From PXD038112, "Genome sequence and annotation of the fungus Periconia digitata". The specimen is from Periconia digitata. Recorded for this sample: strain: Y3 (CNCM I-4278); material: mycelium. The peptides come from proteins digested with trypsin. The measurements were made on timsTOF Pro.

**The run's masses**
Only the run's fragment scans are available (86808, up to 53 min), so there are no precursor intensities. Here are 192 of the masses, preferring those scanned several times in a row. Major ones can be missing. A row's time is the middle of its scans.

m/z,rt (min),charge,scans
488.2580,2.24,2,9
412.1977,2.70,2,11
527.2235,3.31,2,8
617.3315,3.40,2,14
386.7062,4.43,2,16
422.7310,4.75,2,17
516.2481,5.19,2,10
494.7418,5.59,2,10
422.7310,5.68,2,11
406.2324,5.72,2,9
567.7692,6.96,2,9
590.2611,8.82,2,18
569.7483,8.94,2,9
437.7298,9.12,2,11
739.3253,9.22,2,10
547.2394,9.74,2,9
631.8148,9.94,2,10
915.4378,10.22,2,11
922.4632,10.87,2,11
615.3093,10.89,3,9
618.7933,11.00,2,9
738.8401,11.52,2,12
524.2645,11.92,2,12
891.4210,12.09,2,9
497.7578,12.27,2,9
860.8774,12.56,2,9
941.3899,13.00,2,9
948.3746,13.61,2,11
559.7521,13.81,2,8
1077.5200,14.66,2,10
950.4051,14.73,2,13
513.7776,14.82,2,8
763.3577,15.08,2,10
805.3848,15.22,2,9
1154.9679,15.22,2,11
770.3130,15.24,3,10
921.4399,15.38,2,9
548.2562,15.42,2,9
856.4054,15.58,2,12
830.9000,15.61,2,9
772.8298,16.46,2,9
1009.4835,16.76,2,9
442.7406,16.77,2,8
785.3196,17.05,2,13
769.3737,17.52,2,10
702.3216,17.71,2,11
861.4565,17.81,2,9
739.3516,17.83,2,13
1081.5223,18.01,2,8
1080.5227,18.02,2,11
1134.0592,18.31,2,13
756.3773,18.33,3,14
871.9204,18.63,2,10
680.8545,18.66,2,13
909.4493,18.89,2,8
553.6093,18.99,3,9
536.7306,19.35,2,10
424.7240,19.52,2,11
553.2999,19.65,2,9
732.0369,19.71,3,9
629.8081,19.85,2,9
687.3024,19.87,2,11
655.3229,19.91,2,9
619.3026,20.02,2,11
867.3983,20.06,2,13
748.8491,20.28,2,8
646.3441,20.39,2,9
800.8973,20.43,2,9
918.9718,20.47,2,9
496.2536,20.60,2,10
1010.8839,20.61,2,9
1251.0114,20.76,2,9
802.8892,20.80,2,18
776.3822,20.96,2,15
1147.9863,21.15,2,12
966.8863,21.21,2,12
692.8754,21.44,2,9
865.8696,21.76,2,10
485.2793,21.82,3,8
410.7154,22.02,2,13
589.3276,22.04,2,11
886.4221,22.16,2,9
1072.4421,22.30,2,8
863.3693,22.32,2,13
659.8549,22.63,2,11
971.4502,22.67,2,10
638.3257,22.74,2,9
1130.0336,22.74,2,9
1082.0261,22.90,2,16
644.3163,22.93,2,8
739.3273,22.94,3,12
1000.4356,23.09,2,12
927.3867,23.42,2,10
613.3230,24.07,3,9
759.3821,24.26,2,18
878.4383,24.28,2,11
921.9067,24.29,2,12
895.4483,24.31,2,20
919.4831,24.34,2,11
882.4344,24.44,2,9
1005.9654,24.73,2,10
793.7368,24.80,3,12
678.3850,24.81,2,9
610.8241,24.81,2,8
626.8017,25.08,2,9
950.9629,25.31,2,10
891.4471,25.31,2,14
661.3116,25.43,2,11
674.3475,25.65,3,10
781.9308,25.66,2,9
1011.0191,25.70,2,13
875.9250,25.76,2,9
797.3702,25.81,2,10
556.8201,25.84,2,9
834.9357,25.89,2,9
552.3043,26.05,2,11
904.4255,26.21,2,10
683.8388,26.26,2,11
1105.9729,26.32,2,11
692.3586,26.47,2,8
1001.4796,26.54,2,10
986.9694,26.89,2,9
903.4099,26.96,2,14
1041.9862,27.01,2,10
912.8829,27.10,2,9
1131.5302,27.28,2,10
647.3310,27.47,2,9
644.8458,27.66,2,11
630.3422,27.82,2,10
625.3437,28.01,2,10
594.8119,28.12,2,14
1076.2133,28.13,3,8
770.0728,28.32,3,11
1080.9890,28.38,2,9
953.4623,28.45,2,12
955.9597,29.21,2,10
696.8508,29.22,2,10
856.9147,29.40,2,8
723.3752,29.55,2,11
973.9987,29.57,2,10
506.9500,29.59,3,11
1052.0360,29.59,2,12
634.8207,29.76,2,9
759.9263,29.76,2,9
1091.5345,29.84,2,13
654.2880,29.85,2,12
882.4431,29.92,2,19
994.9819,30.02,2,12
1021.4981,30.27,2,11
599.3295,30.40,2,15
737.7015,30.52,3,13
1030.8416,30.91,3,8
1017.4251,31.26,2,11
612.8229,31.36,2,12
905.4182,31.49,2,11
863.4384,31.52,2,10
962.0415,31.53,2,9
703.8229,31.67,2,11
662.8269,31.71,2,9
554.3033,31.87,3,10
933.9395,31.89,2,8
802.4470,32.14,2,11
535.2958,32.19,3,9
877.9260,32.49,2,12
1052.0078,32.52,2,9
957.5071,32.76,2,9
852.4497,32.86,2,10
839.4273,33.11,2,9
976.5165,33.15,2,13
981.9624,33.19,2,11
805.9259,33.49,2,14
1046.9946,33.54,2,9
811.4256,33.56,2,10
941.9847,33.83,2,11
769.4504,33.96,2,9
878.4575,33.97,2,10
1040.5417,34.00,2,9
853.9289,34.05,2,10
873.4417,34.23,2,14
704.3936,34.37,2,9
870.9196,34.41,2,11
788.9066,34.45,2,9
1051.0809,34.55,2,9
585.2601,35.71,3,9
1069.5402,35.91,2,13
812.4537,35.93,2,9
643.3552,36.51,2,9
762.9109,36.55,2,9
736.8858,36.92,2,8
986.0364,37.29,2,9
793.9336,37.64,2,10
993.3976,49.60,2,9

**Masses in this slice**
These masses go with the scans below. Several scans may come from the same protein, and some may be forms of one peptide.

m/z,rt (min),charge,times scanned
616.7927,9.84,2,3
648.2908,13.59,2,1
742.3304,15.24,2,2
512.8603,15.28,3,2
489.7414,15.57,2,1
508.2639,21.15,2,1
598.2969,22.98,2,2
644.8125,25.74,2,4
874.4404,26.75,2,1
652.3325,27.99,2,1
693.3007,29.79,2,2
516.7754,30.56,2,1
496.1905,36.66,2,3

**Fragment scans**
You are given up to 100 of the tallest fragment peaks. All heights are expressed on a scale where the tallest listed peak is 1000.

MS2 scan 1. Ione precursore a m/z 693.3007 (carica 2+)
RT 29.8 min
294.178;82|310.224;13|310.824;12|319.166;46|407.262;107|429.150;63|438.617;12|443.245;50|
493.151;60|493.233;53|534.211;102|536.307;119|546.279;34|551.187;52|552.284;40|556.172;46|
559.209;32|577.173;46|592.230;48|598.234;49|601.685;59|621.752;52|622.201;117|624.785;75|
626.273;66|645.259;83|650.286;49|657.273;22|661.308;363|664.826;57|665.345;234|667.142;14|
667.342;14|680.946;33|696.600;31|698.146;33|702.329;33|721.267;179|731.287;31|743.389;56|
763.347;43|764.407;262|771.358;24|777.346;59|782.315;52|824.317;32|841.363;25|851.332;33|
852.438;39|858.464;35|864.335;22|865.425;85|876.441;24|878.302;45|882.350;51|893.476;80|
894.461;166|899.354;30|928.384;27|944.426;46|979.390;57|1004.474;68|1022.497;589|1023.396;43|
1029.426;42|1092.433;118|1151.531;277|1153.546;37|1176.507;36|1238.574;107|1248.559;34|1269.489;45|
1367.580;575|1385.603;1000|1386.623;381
Interpreted peaks:
- 294.178: y2
- 407.262: y3
- 536.307: y4
- 665.345: y5
- 764.407: y6
- 893.476: y7
- 1022.497: y8
- 1151.531: y9
- 1238.574: y10
- 493.151: b4
- 622.201: b5
- 721.267: b6
- 1092.433: b9
- 876.441: y7-NH3
- 1004.474: y8-H2O
- 657.273: b6-CH4SO
- 661.308: p-CH4SO^2
- 1385.603: p
Shortlist: {"M[Oxidation]SEEEVEELFK": "very strong"}

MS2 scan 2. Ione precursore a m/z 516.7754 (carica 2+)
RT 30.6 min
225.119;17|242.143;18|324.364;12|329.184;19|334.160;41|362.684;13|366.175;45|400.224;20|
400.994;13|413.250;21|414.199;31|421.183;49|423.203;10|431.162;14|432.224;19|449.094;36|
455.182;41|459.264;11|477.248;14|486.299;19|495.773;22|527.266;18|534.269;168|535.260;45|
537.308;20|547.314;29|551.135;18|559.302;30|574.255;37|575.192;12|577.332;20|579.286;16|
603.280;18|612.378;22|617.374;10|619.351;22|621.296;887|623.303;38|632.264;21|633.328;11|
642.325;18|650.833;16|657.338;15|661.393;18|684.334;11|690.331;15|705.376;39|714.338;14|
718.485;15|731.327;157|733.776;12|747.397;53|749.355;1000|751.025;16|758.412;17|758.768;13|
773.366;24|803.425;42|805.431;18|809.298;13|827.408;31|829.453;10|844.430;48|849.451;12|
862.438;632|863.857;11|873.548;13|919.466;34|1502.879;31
Interpreted peaks:
- 421.183: y3
- 534.269: y4
- 621.296: y5
- 749.355: y6
- 862.438: y7
- 366.175: y6-H2O^2
- 844.430: y7-H2O
Shortlist: {"GIIQSIMDR": "very strong"}

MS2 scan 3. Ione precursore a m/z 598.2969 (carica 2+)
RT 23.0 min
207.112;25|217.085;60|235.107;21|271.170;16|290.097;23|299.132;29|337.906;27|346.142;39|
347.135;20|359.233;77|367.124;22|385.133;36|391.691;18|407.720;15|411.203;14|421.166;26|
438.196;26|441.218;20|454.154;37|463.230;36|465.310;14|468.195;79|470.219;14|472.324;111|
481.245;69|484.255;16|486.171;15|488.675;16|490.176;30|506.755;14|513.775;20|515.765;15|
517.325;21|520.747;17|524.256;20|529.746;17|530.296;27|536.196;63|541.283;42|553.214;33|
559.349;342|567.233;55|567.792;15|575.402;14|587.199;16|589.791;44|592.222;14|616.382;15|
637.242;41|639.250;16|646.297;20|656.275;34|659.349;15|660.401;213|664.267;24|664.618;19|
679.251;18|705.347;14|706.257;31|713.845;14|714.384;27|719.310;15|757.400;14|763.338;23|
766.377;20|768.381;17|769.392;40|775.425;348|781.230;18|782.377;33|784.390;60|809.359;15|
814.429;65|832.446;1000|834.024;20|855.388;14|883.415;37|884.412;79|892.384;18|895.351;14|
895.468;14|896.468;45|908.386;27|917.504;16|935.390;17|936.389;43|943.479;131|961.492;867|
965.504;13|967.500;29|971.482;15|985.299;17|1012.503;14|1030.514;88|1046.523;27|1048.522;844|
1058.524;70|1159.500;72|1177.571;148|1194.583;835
Interpreted peaks:
- 359.233: y3
- 472.324: y4
- 559.349: y5
- 660.401: y6
- 775.425: y7
- 832.446: y8
- 961.492: y9
- 481.245: y9^2
- 1048.522: y10
- 235.107: b2
- 421.166: b4
- 536.196: b5
- 637.242: b6
- 908.386: b9
- 271.170: y2-NH3
- 757.400: y7-H2O
- 814.429: y8-H2O
- 407.720: y8-H2O^2
- 943.479: y9-H2O
- 1030.514: y10-H2O
- 515.765: y10-H2O^2
- 346.142: b3-H2O
- 706.257: b7-H2O
- 207.112: a2
- 589.791: p-NH3^2
Shortlist: {"FSEGDTSIALR": "very strong"}

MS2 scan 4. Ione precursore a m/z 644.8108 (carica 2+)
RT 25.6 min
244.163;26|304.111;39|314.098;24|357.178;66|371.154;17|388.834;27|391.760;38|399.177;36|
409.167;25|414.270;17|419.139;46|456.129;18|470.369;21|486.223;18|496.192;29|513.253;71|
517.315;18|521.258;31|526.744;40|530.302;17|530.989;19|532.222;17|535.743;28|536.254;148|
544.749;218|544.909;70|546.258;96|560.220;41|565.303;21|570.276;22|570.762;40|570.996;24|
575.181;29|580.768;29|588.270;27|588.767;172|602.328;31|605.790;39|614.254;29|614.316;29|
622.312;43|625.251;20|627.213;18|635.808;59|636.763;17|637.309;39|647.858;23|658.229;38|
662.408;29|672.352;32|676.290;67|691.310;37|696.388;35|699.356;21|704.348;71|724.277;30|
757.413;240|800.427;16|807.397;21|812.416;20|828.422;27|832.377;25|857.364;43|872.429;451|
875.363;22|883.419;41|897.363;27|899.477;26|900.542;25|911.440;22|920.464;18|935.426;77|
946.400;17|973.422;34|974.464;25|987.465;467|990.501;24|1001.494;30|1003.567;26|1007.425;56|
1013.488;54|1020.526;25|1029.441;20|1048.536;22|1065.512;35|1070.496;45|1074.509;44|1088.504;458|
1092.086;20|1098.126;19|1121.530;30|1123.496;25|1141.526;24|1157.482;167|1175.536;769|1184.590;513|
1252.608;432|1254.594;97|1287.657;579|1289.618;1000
Interpreted peaks:
- 244.163: y2
- 414.270: y4
- 757.413: y7
- 872.429: y8
- 987.465: y9
- 1088.504: y10
- 544.749: y10^2
- 1175.536: y11
- 588.270: y11^2
- 532.222: b5
- 875.363: b8
- 1070.496: y10-H2O
- 535.743: y10-H2O^2
- 857.364: b8-H2O
- 635.808: p-H2O^2
- 304.111: internal STD
- 419.139: internal STDD
Shortlist: {"ISTDDIDDIGPK": "very strong"}

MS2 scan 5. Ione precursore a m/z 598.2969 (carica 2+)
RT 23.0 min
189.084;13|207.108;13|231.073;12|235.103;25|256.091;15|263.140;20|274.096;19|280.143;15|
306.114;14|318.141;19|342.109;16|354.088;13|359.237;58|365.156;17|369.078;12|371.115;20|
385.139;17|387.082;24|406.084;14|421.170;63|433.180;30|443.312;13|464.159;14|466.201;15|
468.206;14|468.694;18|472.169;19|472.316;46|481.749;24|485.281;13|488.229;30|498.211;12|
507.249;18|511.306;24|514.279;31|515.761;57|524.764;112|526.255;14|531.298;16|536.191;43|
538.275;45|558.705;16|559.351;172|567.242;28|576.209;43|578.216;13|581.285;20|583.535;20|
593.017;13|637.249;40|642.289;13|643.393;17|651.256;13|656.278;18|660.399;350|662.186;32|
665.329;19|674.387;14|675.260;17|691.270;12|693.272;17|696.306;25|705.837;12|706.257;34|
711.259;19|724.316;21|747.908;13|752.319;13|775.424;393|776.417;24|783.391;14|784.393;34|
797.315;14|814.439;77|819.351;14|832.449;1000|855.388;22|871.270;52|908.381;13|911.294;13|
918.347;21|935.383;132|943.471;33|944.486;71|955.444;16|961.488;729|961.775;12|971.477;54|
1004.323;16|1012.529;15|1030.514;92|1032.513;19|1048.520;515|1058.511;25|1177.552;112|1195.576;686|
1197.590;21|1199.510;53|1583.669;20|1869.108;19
The same precursor as scan 3 and at about the same time. The peaks in common include scan 3's y3, y4, y5, y6, y7, y8, y9 and y10.
Interpreted peaks:
- 359.237: y3
- 472.316: y4
- 559.351: y5
- 660.399: y6
- 775.424: y7
- 832.449: y8
- 961.488: y9
- 1048.520: y10
- 524.764: y10^2
- 235.103: b2
- 421.170: b4
- 536.191: b5
- 637.249: b6
- 814.439: y8-H2O
- 943.471: y9-H2O
- 1030.514: y10-H2O
- 515.761: y10-H2O^2
- 706.257: b7-H2O
- 819.351: b8-H2O
- 207.108: a2
- 189.084: internal TS
Shortlist: {"FSEGDTSIALR": "very strong"}

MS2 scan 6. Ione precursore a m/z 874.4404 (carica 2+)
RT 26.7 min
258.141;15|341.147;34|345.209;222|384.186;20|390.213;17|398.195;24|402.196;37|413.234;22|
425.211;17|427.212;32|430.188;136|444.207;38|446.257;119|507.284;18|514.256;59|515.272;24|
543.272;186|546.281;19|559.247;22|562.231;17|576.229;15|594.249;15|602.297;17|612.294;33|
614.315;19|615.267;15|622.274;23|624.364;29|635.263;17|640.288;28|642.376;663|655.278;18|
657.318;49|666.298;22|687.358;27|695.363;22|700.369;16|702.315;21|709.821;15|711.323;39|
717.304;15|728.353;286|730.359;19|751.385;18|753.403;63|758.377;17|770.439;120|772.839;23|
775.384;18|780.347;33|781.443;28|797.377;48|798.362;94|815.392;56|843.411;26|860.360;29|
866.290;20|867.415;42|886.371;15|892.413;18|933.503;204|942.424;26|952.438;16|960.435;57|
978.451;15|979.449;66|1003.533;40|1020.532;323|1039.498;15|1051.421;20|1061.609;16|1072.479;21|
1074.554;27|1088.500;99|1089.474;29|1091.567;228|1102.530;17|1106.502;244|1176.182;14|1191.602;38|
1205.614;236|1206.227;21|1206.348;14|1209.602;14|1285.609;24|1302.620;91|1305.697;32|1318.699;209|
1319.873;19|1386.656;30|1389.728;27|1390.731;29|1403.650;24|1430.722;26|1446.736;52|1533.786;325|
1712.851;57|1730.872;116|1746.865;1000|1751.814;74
Interpreted peaks:
- 345.209: y3
- 446.257: y4
- 642.376: y6
- 770.439: y7
- 933.503: y8
- 1020.532: y9
- 1091.567: y10
- 546.281: y10^2
- 1205.614: y11
- 1318.699: y12
- 1389.728: y13
- 695.363: y13^2
- 1446.736: y14
- 1533.786: y15
- 430.188: b5
- 543.272: b6
- 657.318: b7
- 728.353: b8
- 815.392: b9
- 978.451: b10
- 1106.502: b11
- 1302.620: b13
- 1403.650: b14
- 624.364: y6-H2O
- 753.403: y7-NH3
- 1074.554: y10-NH3
- 758.377: y15-H2O^2
- 341.147: b4-H2O
- 640.288: b7-NH3
- 711.323: b8-NH3
- 797.377: b9-H2O
- 798.362: b9-NH3
- 960.435: b10-H2O
- 1088.500: b11-H2O
- 1089.474: b11-NH3
- 1285.609: b13-NH3
- 1386.656: b14-NH3
- 402.196: a5
- 1390.731: y13+i
Shortlist: {"DVSGALNASYQPVTPTK": "very strong"}

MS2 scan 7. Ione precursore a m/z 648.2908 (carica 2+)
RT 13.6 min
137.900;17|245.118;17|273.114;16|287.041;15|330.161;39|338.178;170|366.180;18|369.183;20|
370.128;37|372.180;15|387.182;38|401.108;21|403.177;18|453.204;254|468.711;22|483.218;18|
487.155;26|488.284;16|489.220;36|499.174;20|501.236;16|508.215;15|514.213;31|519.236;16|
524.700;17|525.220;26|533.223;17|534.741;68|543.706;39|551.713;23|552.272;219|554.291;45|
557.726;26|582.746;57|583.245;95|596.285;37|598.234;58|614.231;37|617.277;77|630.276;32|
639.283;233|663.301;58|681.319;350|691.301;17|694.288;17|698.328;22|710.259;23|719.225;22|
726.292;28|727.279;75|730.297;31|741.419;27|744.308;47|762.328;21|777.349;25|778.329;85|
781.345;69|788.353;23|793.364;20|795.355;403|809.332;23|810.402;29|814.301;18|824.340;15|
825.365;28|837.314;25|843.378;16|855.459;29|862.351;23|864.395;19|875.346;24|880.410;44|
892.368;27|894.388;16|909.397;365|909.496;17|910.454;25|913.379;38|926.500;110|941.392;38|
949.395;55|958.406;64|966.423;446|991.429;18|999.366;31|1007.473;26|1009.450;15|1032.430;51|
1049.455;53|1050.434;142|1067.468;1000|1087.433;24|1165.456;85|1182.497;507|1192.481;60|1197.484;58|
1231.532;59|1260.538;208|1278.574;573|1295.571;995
Interpreted peaks:
- 338.178: y2
- 453.204: y3
- 552.272: y4
- 681.319: y5
- 795.355: y6
- 909.397: y7
- 966.423: y8
- 1067.468: y9
- 1182.497: y10
- 330.161: b3
- 387.182: b4
- 501.236: b5
- 744.308: b7
- 843.378: b8
- 958.406: b9
- 663.301: y5-H2O
- 777.349: y6-H2O
- 778.329: y6-NH3
- 892.368: y7-NH3
- 949.395: y8-NH3
- 1049.455: y9-H2O
- 1050.434: y9-NH3
- 1165.456: y10-NH3
- 582.746: y10-H2O^2
- 583.245: y10-NH3^2
- 483.218: b5-H2O
- 598.234: b6-NH3
- 726.292: b7-H2O
- 727.279: b7-NH3
- 825.365: b8-H2O
- 941.392: b9-NH3
- 639.283: p-H2O^2
- 1295.571: p
- 273.114: internal TGN
Shortlist: {"IDTGNNEVDYR": "very strong"}

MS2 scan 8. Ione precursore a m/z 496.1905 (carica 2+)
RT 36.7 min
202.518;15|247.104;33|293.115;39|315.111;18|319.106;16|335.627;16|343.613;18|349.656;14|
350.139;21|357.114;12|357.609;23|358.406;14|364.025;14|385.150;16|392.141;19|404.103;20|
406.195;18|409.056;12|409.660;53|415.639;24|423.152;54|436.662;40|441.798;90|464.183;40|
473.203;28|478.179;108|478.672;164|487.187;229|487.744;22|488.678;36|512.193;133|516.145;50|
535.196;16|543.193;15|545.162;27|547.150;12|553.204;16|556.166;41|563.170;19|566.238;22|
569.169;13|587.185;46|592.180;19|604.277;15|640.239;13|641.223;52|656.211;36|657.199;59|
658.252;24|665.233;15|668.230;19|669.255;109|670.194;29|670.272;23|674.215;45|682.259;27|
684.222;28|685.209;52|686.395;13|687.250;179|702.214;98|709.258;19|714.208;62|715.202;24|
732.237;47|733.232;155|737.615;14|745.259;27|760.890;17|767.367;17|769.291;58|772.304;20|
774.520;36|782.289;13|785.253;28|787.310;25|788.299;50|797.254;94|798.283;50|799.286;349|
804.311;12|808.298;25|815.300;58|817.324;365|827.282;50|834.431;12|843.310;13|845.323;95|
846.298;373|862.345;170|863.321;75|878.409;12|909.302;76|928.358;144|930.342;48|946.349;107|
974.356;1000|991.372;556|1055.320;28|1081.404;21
Interpreted peaks: no assignments
Shortlist: no reliable match

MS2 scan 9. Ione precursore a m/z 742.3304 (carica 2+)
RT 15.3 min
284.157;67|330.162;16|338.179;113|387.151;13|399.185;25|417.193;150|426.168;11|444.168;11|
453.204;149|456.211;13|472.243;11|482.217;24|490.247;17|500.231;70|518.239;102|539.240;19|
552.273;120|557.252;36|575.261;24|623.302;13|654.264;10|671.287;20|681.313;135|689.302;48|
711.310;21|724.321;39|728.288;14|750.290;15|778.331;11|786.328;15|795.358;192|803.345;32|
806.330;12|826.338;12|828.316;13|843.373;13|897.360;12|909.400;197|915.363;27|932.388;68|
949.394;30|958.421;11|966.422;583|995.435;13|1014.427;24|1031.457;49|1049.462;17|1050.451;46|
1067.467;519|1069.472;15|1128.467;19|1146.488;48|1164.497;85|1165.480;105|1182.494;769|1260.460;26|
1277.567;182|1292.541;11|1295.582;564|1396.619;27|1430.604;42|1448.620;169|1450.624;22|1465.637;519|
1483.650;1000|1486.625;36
Relative to scan 7, the neutral mass is about 188.08 Da heavier. Shared peaks include that scan's y3, y4, y5, y6, y7, y8, y9 and y10. Moved by the same mass: scan 7's b3 to 518.239 (b5 here), b4 to 575.261 (b6 here), b5 to 689.302 (b7 here), b7 to 932.388 (b9 here), b8 to 1031.457 (b10 here).
Interpreted peaks:
- 338.179: y2
- 453.204: y3
- 552.273: y4
- 681.313: y5
- 795.358: y6
- 909.400: y7
- 966.422: y8
- 1067.467: y9
- 1182.494: y10
- 1295.582: y11
- 1396.619: y12
- 417.193: b4
- 518.239: b5
- 575.261: b6
- 689.302: b7
- 803.345: b8
- 932.388: b9
- 1031.457: b10
- 1146.488: b11
- 778.331: y6-NH3
- 949.394: y8-NH3
- 1049.462: y9-H2O
- 1050.451: y9-NH3
- 1164.497: y10-H2O
- 1165.480: y10-NH3
- 1277.567: y11-H2O
- 284.157: b3-H2O
- 399.185: b4-H2O
- 500.231: b5-H2O
- 557.252: b6-H2O
- 671.287: b7-H2O
- 786.328: b8-NH3
- 915.363: b9-NH3
- 1014.427: b10-NH3
- 1128.467: b11-H2O
- 490.247: a5
- 1483.650: p
- 330.162: internal TID
Shortlist: {"STIDTGNNEVDYR": "very strong"}

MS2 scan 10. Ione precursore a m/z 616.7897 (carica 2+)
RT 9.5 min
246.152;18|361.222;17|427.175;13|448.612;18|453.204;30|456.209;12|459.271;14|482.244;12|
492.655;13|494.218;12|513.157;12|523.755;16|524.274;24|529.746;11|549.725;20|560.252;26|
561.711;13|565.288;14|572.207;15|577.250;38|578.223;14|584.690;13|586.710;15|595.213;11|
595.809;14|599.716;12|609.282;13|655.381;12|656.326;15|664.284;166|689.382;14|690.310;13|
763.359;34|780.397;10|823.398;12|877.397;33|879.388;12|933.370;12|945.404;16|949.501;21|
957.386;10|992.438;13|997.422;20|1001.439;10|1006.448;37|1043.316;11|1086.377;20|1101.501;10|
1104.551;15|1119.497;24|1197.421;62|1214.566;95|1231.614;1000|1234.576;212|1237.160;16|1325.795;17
Interpreted peaks:
- 246.152: y2
- 577.250: y5
- 664.284: y6
- 763.359: y7
- 877.397: y8
- 1119.497: y11
- 560.252: y11^2
- 656.326: b7
- 494.218: y9-H2O^2
- 1101.501: y11-H2O
- 453.204: b5-NH3
Shortlist: {"LGGQNVSSEDAR": "very strong"}

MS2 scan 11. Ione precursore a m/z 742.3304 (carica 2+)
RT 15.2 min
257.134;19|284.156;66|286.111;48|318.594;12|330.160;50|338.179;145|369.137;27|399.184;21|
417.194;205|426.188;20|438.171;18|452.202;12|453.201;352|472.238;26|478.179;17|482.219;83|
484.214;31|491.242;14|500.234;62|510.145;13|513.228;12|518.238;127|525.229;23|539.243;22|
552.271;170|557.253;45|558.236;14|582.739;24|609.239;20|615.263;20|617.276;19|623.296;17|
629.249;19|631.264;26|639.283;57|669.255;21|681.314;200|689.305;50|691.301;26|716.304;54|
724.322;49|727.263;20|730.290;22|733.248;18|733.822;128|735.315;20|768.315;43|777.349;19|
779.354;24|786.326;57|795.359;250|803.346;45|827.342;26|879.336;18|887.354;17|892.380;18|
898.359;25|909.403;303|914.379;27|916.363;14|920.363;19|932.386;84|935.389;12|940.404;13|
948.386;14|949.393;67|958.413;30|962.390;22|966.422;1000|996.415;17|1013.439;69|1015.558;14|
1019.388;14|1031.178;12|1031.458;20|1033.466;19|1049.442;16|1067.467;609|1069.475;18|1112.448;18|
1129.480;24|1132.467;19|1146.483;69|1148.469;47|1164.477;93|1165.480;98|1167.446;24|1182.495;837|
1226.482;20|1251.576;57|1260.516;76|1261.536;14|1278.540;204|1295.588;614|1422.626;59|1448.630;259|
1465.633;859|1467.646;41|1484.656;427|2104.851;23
The same precursor as scan 9 and at about the same time. Recurring here: that scan's y4, y5, y6, y7, y8, y9, y10 and y11.
Interpreted peaks:
- 338.179: y2
- 453.201: y3
- 552.271: y4
- 681.314: y5
- 795.359: y6
- 909.403: y7
- 966.422: y8
- 1067.467: y9
- 1182.495: y10
- 1295.588: y11
- 417.194: b4
- 518.238: b5
- 689.305: b7
- 803.346: b8
- 932.386: b9
- 1031.458: b10
- 1146.483: b11
- 777.349: y6-H2O
- 892.380: y7-NH3
- 949.393: y8-NH3
- 525.229: y9-H2O^2
- 1164.477: y10-H2O
- 1165.480: y10-NH3
- 582.739: y10-H2O^2
- 1278.540: y11-NH3
- 639.283: y11-H2O^2
- 284.156: b3-H2O
- 399.184: b4-H2O
- 500.234: b5-H2O
- 557.253: b6-H2O
- 786.326: b8-NH3
- 914.379: b9-H2O
- 1013.439: b10-H2O
- 733.822: p-NH3^2
- 286.111: internal GNN
Shortlist: {"STIDTGNNEVDYR": "very strong"}

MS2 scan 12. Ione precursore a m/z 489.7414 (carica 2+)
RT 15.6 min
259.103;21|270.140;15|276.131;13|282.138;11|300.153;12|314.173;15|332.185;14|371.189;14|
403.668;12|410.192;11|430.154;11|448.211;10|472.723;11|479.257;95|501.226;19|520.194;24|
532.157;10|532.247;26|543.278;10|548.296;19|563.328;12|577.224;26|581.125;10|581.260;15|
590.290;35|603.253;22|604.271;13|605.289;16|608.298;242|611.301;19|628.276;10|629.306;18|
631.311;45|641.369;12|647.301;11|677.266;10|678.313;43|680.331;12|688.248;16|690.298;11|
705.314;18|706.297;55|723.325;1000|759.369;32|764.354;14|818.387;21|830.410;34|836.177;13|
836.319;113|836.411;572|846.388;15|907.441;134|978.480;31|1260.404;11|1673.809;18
Interpreted peaks:
- 479.257: y4
- 608.298: y5
- 723.325: y6
- 836.411: y7
- 907.441: y8
- 371.189: b4
- 647.301: b6
- 590.290: y5-H2O
- 705.314: y6-H2O
- 706.297: y6-NH3
- 410.192: y7-NH3^2
- 978.480: p
- 276.131: internal FQ
- 300.153: internal AID
Shortlist: {"AAIDEFQGK": "very strong"}

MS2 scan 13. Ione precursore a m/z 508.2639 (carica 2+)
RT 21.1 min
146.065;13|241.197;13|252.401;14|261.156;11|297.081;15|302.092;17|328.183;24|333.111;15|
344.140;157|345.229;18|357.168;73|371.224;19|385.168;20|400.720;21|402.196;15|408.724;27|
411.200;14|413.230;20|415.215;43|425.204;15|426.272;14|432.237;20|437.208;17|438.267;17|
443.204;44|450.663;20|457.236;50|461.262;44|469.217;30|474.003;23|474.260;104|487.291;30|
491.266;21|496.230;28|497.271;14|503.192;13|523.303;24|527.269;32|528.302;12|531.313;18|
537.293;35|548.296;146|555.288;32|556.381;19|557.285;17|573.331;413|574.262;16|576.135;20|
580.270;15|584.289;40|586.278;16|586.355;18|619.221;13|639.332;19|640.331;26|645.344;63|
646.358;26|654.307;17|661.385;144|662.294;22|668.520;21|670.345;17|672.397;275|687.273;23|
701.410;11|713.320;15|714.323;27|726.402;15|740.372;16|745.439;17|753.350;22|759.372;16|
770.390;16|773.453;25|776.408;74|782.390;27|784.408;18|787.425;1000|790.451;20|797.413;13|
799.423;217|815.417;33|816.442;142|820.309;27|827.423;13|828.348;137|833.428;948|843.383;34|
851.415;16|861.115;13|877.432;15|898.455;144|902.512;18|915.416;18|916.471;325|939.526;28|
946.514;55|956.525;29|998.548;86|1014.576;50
Interpreted peaks:
- 345.229: y3
- 474.260: y4
- 573.331: y5
- 672.397: y6
- 787.425: y7
- 916.471: y8
- 344.140: b3
- 443.204: b4
- 784.408: b7
- 457.236: y4-NH3
- 770.390: y7-NH3
- 898.455: y8-H2O
- 425.204: b4-H2O
- 415.215: a4
- 328.183: internal VVE
Shortlist: {"VEDVVELGR": "strong"}

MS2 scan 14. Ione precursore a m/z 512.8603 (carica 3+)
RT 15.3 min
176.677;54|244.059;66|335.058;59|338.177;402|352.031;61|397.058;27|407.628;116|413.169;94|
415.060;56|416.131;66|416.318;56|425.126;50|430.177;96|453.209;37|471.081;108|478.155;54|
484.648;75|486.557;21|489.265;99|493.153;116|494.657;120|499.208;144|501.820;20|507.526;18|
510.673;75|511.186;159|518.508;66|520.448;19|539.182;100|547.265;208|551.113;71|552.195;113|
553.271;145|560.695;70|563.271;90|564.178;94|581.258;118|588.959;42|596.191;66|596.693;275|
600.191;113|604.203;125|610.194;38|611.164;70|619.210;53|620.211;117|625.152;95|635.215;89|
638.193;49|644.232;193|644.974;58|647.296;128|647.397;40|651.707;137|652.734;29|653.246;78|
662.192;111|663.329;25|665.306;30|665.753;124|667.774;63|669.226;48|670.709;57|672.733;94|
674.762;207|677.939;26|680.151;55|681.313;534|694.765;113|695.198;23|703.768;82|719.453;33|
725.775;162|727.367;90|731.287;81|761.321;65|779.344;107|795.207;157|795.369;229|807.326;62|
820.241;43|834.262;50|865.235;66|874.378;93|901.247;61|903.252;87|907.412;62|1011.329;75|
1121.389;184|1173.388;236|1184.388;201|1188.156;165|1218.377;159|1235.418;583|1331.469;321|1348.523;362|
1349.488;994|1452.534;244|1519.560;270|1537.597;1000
Compared with scan 9, the neutral mass is about 52.91 Da heavier. Recurring here: scan 9's y2, y3, y5 and y6. Moved by the same mass: scan 9's y10 to 1235.418, y11 to 1348.523.
Interpreted peaks:
- 338.177: y2
- 453.209: y3
- 681.313: y5
- 795.369: y6
- 1235.418: y10
- 1348.523: y11
- 674.762: y11^2
- 1218.377: y10-NH3
- 1331.469: y11-NH3
- 665.753: y11-H2O^2
Shortlist: {"STIDTGNNEVDYR with an iron(III) ion in place of three protons (+52.911 Da); the site is not settled": "strong"}

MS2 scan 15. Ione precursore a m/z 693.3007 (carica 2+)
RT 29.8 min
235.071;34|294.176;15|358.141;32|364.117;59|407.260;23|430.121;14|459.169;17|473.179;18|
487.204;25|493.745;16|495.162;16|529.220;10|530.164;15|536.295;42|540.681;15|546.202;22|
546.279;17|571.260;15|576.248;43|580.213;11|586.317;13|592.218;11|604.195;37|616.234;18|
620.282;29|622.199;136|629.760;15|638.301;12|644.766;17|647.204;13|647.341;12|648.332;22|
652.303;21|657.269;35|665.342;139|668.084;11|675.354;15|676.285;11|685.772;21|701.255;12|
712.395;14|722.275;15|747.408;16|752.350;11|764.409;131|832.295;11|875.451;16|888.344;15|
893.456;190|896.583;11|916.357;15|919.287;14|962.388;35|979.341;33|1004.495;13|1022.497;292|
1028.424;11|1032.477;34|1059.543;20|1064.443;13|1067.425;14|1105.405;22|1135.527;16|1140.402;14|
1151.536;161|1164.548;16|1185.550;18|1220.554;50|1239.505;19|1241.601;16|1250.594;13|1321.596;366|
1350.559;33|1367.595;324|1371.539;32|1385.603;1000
Same precursor as scan 1 and at about the same time. Shared peaks include that scan's y2, y3, y4, y5, y6, y7, y8 and y9.
Interpreted peaks:
- 294.176: y2
- 407.260: y3
- 536.295: y4
- 665.342: y5
- 764.409: y6
- 893.456: y7
- 1022.497: y8
- 1151.536: y9
- 235.071: b2
- 364.117: b3
- 622.199: b5
- 979.341: b8
- 1239.505: b10
- 647.341: y5-H2O
- 648.332: y5-NH3
- 875.451: y7-H2O
- 1004.495: y8-H2O
- 1220.554: y10-H2O
- 604.195: b5-H2O
- 657.269: b6-CH4SO
- 832.295: b7-H2O
- 1028.424: b9-CH4SO
- 1385.603: p
Shortlist: {"M[Oxidation]SEEEVEELFK": "very strong"}

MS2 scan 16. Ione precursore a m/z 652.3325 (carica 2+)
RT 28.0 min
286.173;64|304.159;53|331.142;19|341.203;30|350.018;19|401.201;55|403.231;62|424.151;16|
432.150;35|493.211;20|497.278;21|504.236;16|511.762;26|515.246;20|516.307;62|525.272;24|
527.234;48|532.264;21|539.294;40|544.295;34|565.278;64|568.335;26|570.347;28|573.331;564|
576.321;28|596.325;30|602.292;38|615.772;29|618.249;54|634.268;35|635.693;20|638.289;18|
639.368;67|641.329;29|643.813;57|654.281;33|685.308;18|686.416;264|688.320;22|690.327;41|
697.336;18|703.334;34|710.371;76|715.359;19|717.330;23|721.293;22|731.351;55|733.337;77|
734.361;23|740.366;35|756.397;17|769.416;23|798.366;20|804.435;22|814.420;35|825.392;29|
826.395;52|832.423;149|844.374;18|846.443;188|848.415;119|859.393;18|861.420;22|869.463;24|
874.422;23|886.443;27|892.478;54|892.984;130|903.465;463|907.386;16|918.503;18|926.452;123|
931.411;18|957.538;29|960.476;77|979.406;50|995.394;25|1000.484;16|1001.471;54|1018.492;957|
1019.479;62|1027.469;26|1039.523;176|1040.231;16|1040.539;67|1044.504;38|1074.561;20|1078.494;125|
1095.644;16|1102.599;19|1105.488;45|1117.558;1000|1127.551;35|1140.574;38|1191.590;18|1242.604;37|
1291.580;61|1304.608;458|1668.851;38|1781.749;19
Interpreted peaks:
- 304.159: y2
- 403.231: y3
- 516.307: y4
- 573.331: y5
- 686.416: y6
- 846.443: y7
- 903.465: y8
- 1018.492: y9
- 1117.558: y10
- 286.173: b3
- 401.201: b4
- 618.249: b6
- 886.443: y8-NH3
- 1000.484: y9-H2O
- 1001.471: y9-NH3
- 643.813: p-NH3^2
- 331.142: internal GC[Carbamidomethyl]I
- 432.150: internal VDGC[Carbamidomethyl]
Shortlist: {"SVVDGC[Carbamidomethyl]IGLVER": "very strong"}

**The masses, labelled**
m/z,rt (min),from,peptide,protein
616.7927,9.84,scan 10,LGGQNVSSEDAR,Chalcone isomerase domain-containing protein (A0A9W4UBF9)
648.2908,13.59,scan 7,IDTGNNEVDYR,Calmodulin (A0A9W4UFP1)
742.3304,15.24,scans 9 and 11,STIDTGNNEVDYR,Calmodulin (A0A9W4UFP1)
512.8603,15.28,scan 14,STIDTGNNEVDYR + an iron(III) ion in place of three protons (+52.911 Da) (site open),Calmodulin (A0A9W4UFP1)
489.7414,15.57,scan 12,AAIDEFQGK,Chalcone isomerase domain-containing protein (A0A9W4UBF9)
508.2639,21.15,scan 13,VEDVVELGR,Chalcone isomerase domain-containing protein (A0A9W4UBF9)
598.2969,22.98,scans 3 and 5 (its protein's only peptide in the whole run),FSEGDTSIALR,Tat pathway signal sequence protein (A0A9W4XFR6) (rests on one peptide)
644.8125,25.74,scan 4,ISTDDIDDIGPK,agmatinase (A0A9W4XJH5)
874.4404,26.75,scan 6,DVSGALNASYQPVTPTK,Chalcone isomerase domain-containing protein (A0A9W4UBF9)
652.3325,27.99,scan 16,SVVDGC[Carbamidomethyl]IGLVER,Chalcone isomerase domain-containing protein (A0A9W4UBF9)
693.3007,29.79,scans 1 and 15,M[Oxidation]SEEEVEELFK,Calmodulin (A0A9W4UFP1)
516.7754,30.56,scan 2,GIIQSIMDR,agmatinase (A0A9W4XJH5)
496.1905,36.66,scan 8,no label,-

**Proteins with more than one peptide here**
- Scans 1, 7, 9, 11, 14 and 15: 3 peptides of Calmodulin (PDIGIT_LOCUS8672, A0A9W4UFP1). These scans cover residues 108-131 of its 167 residues.
- Scans 2 and 4: 2 peptides of agmatinase (PDIGIT_LOCUS7290, A0A9W4XJH5). These scans cover residues 277-297 of its 402 residues.
- Scans 6, 10, 12, 13 and 16: 5 peptides of Chalcone isomerase domain-containing protein (PDIGIT_LOCUS5983, A0A9W4UBF9). These scans cover residues 129-137, 374-390, 395-403, 418-429 and 431-442 of its 452 residues.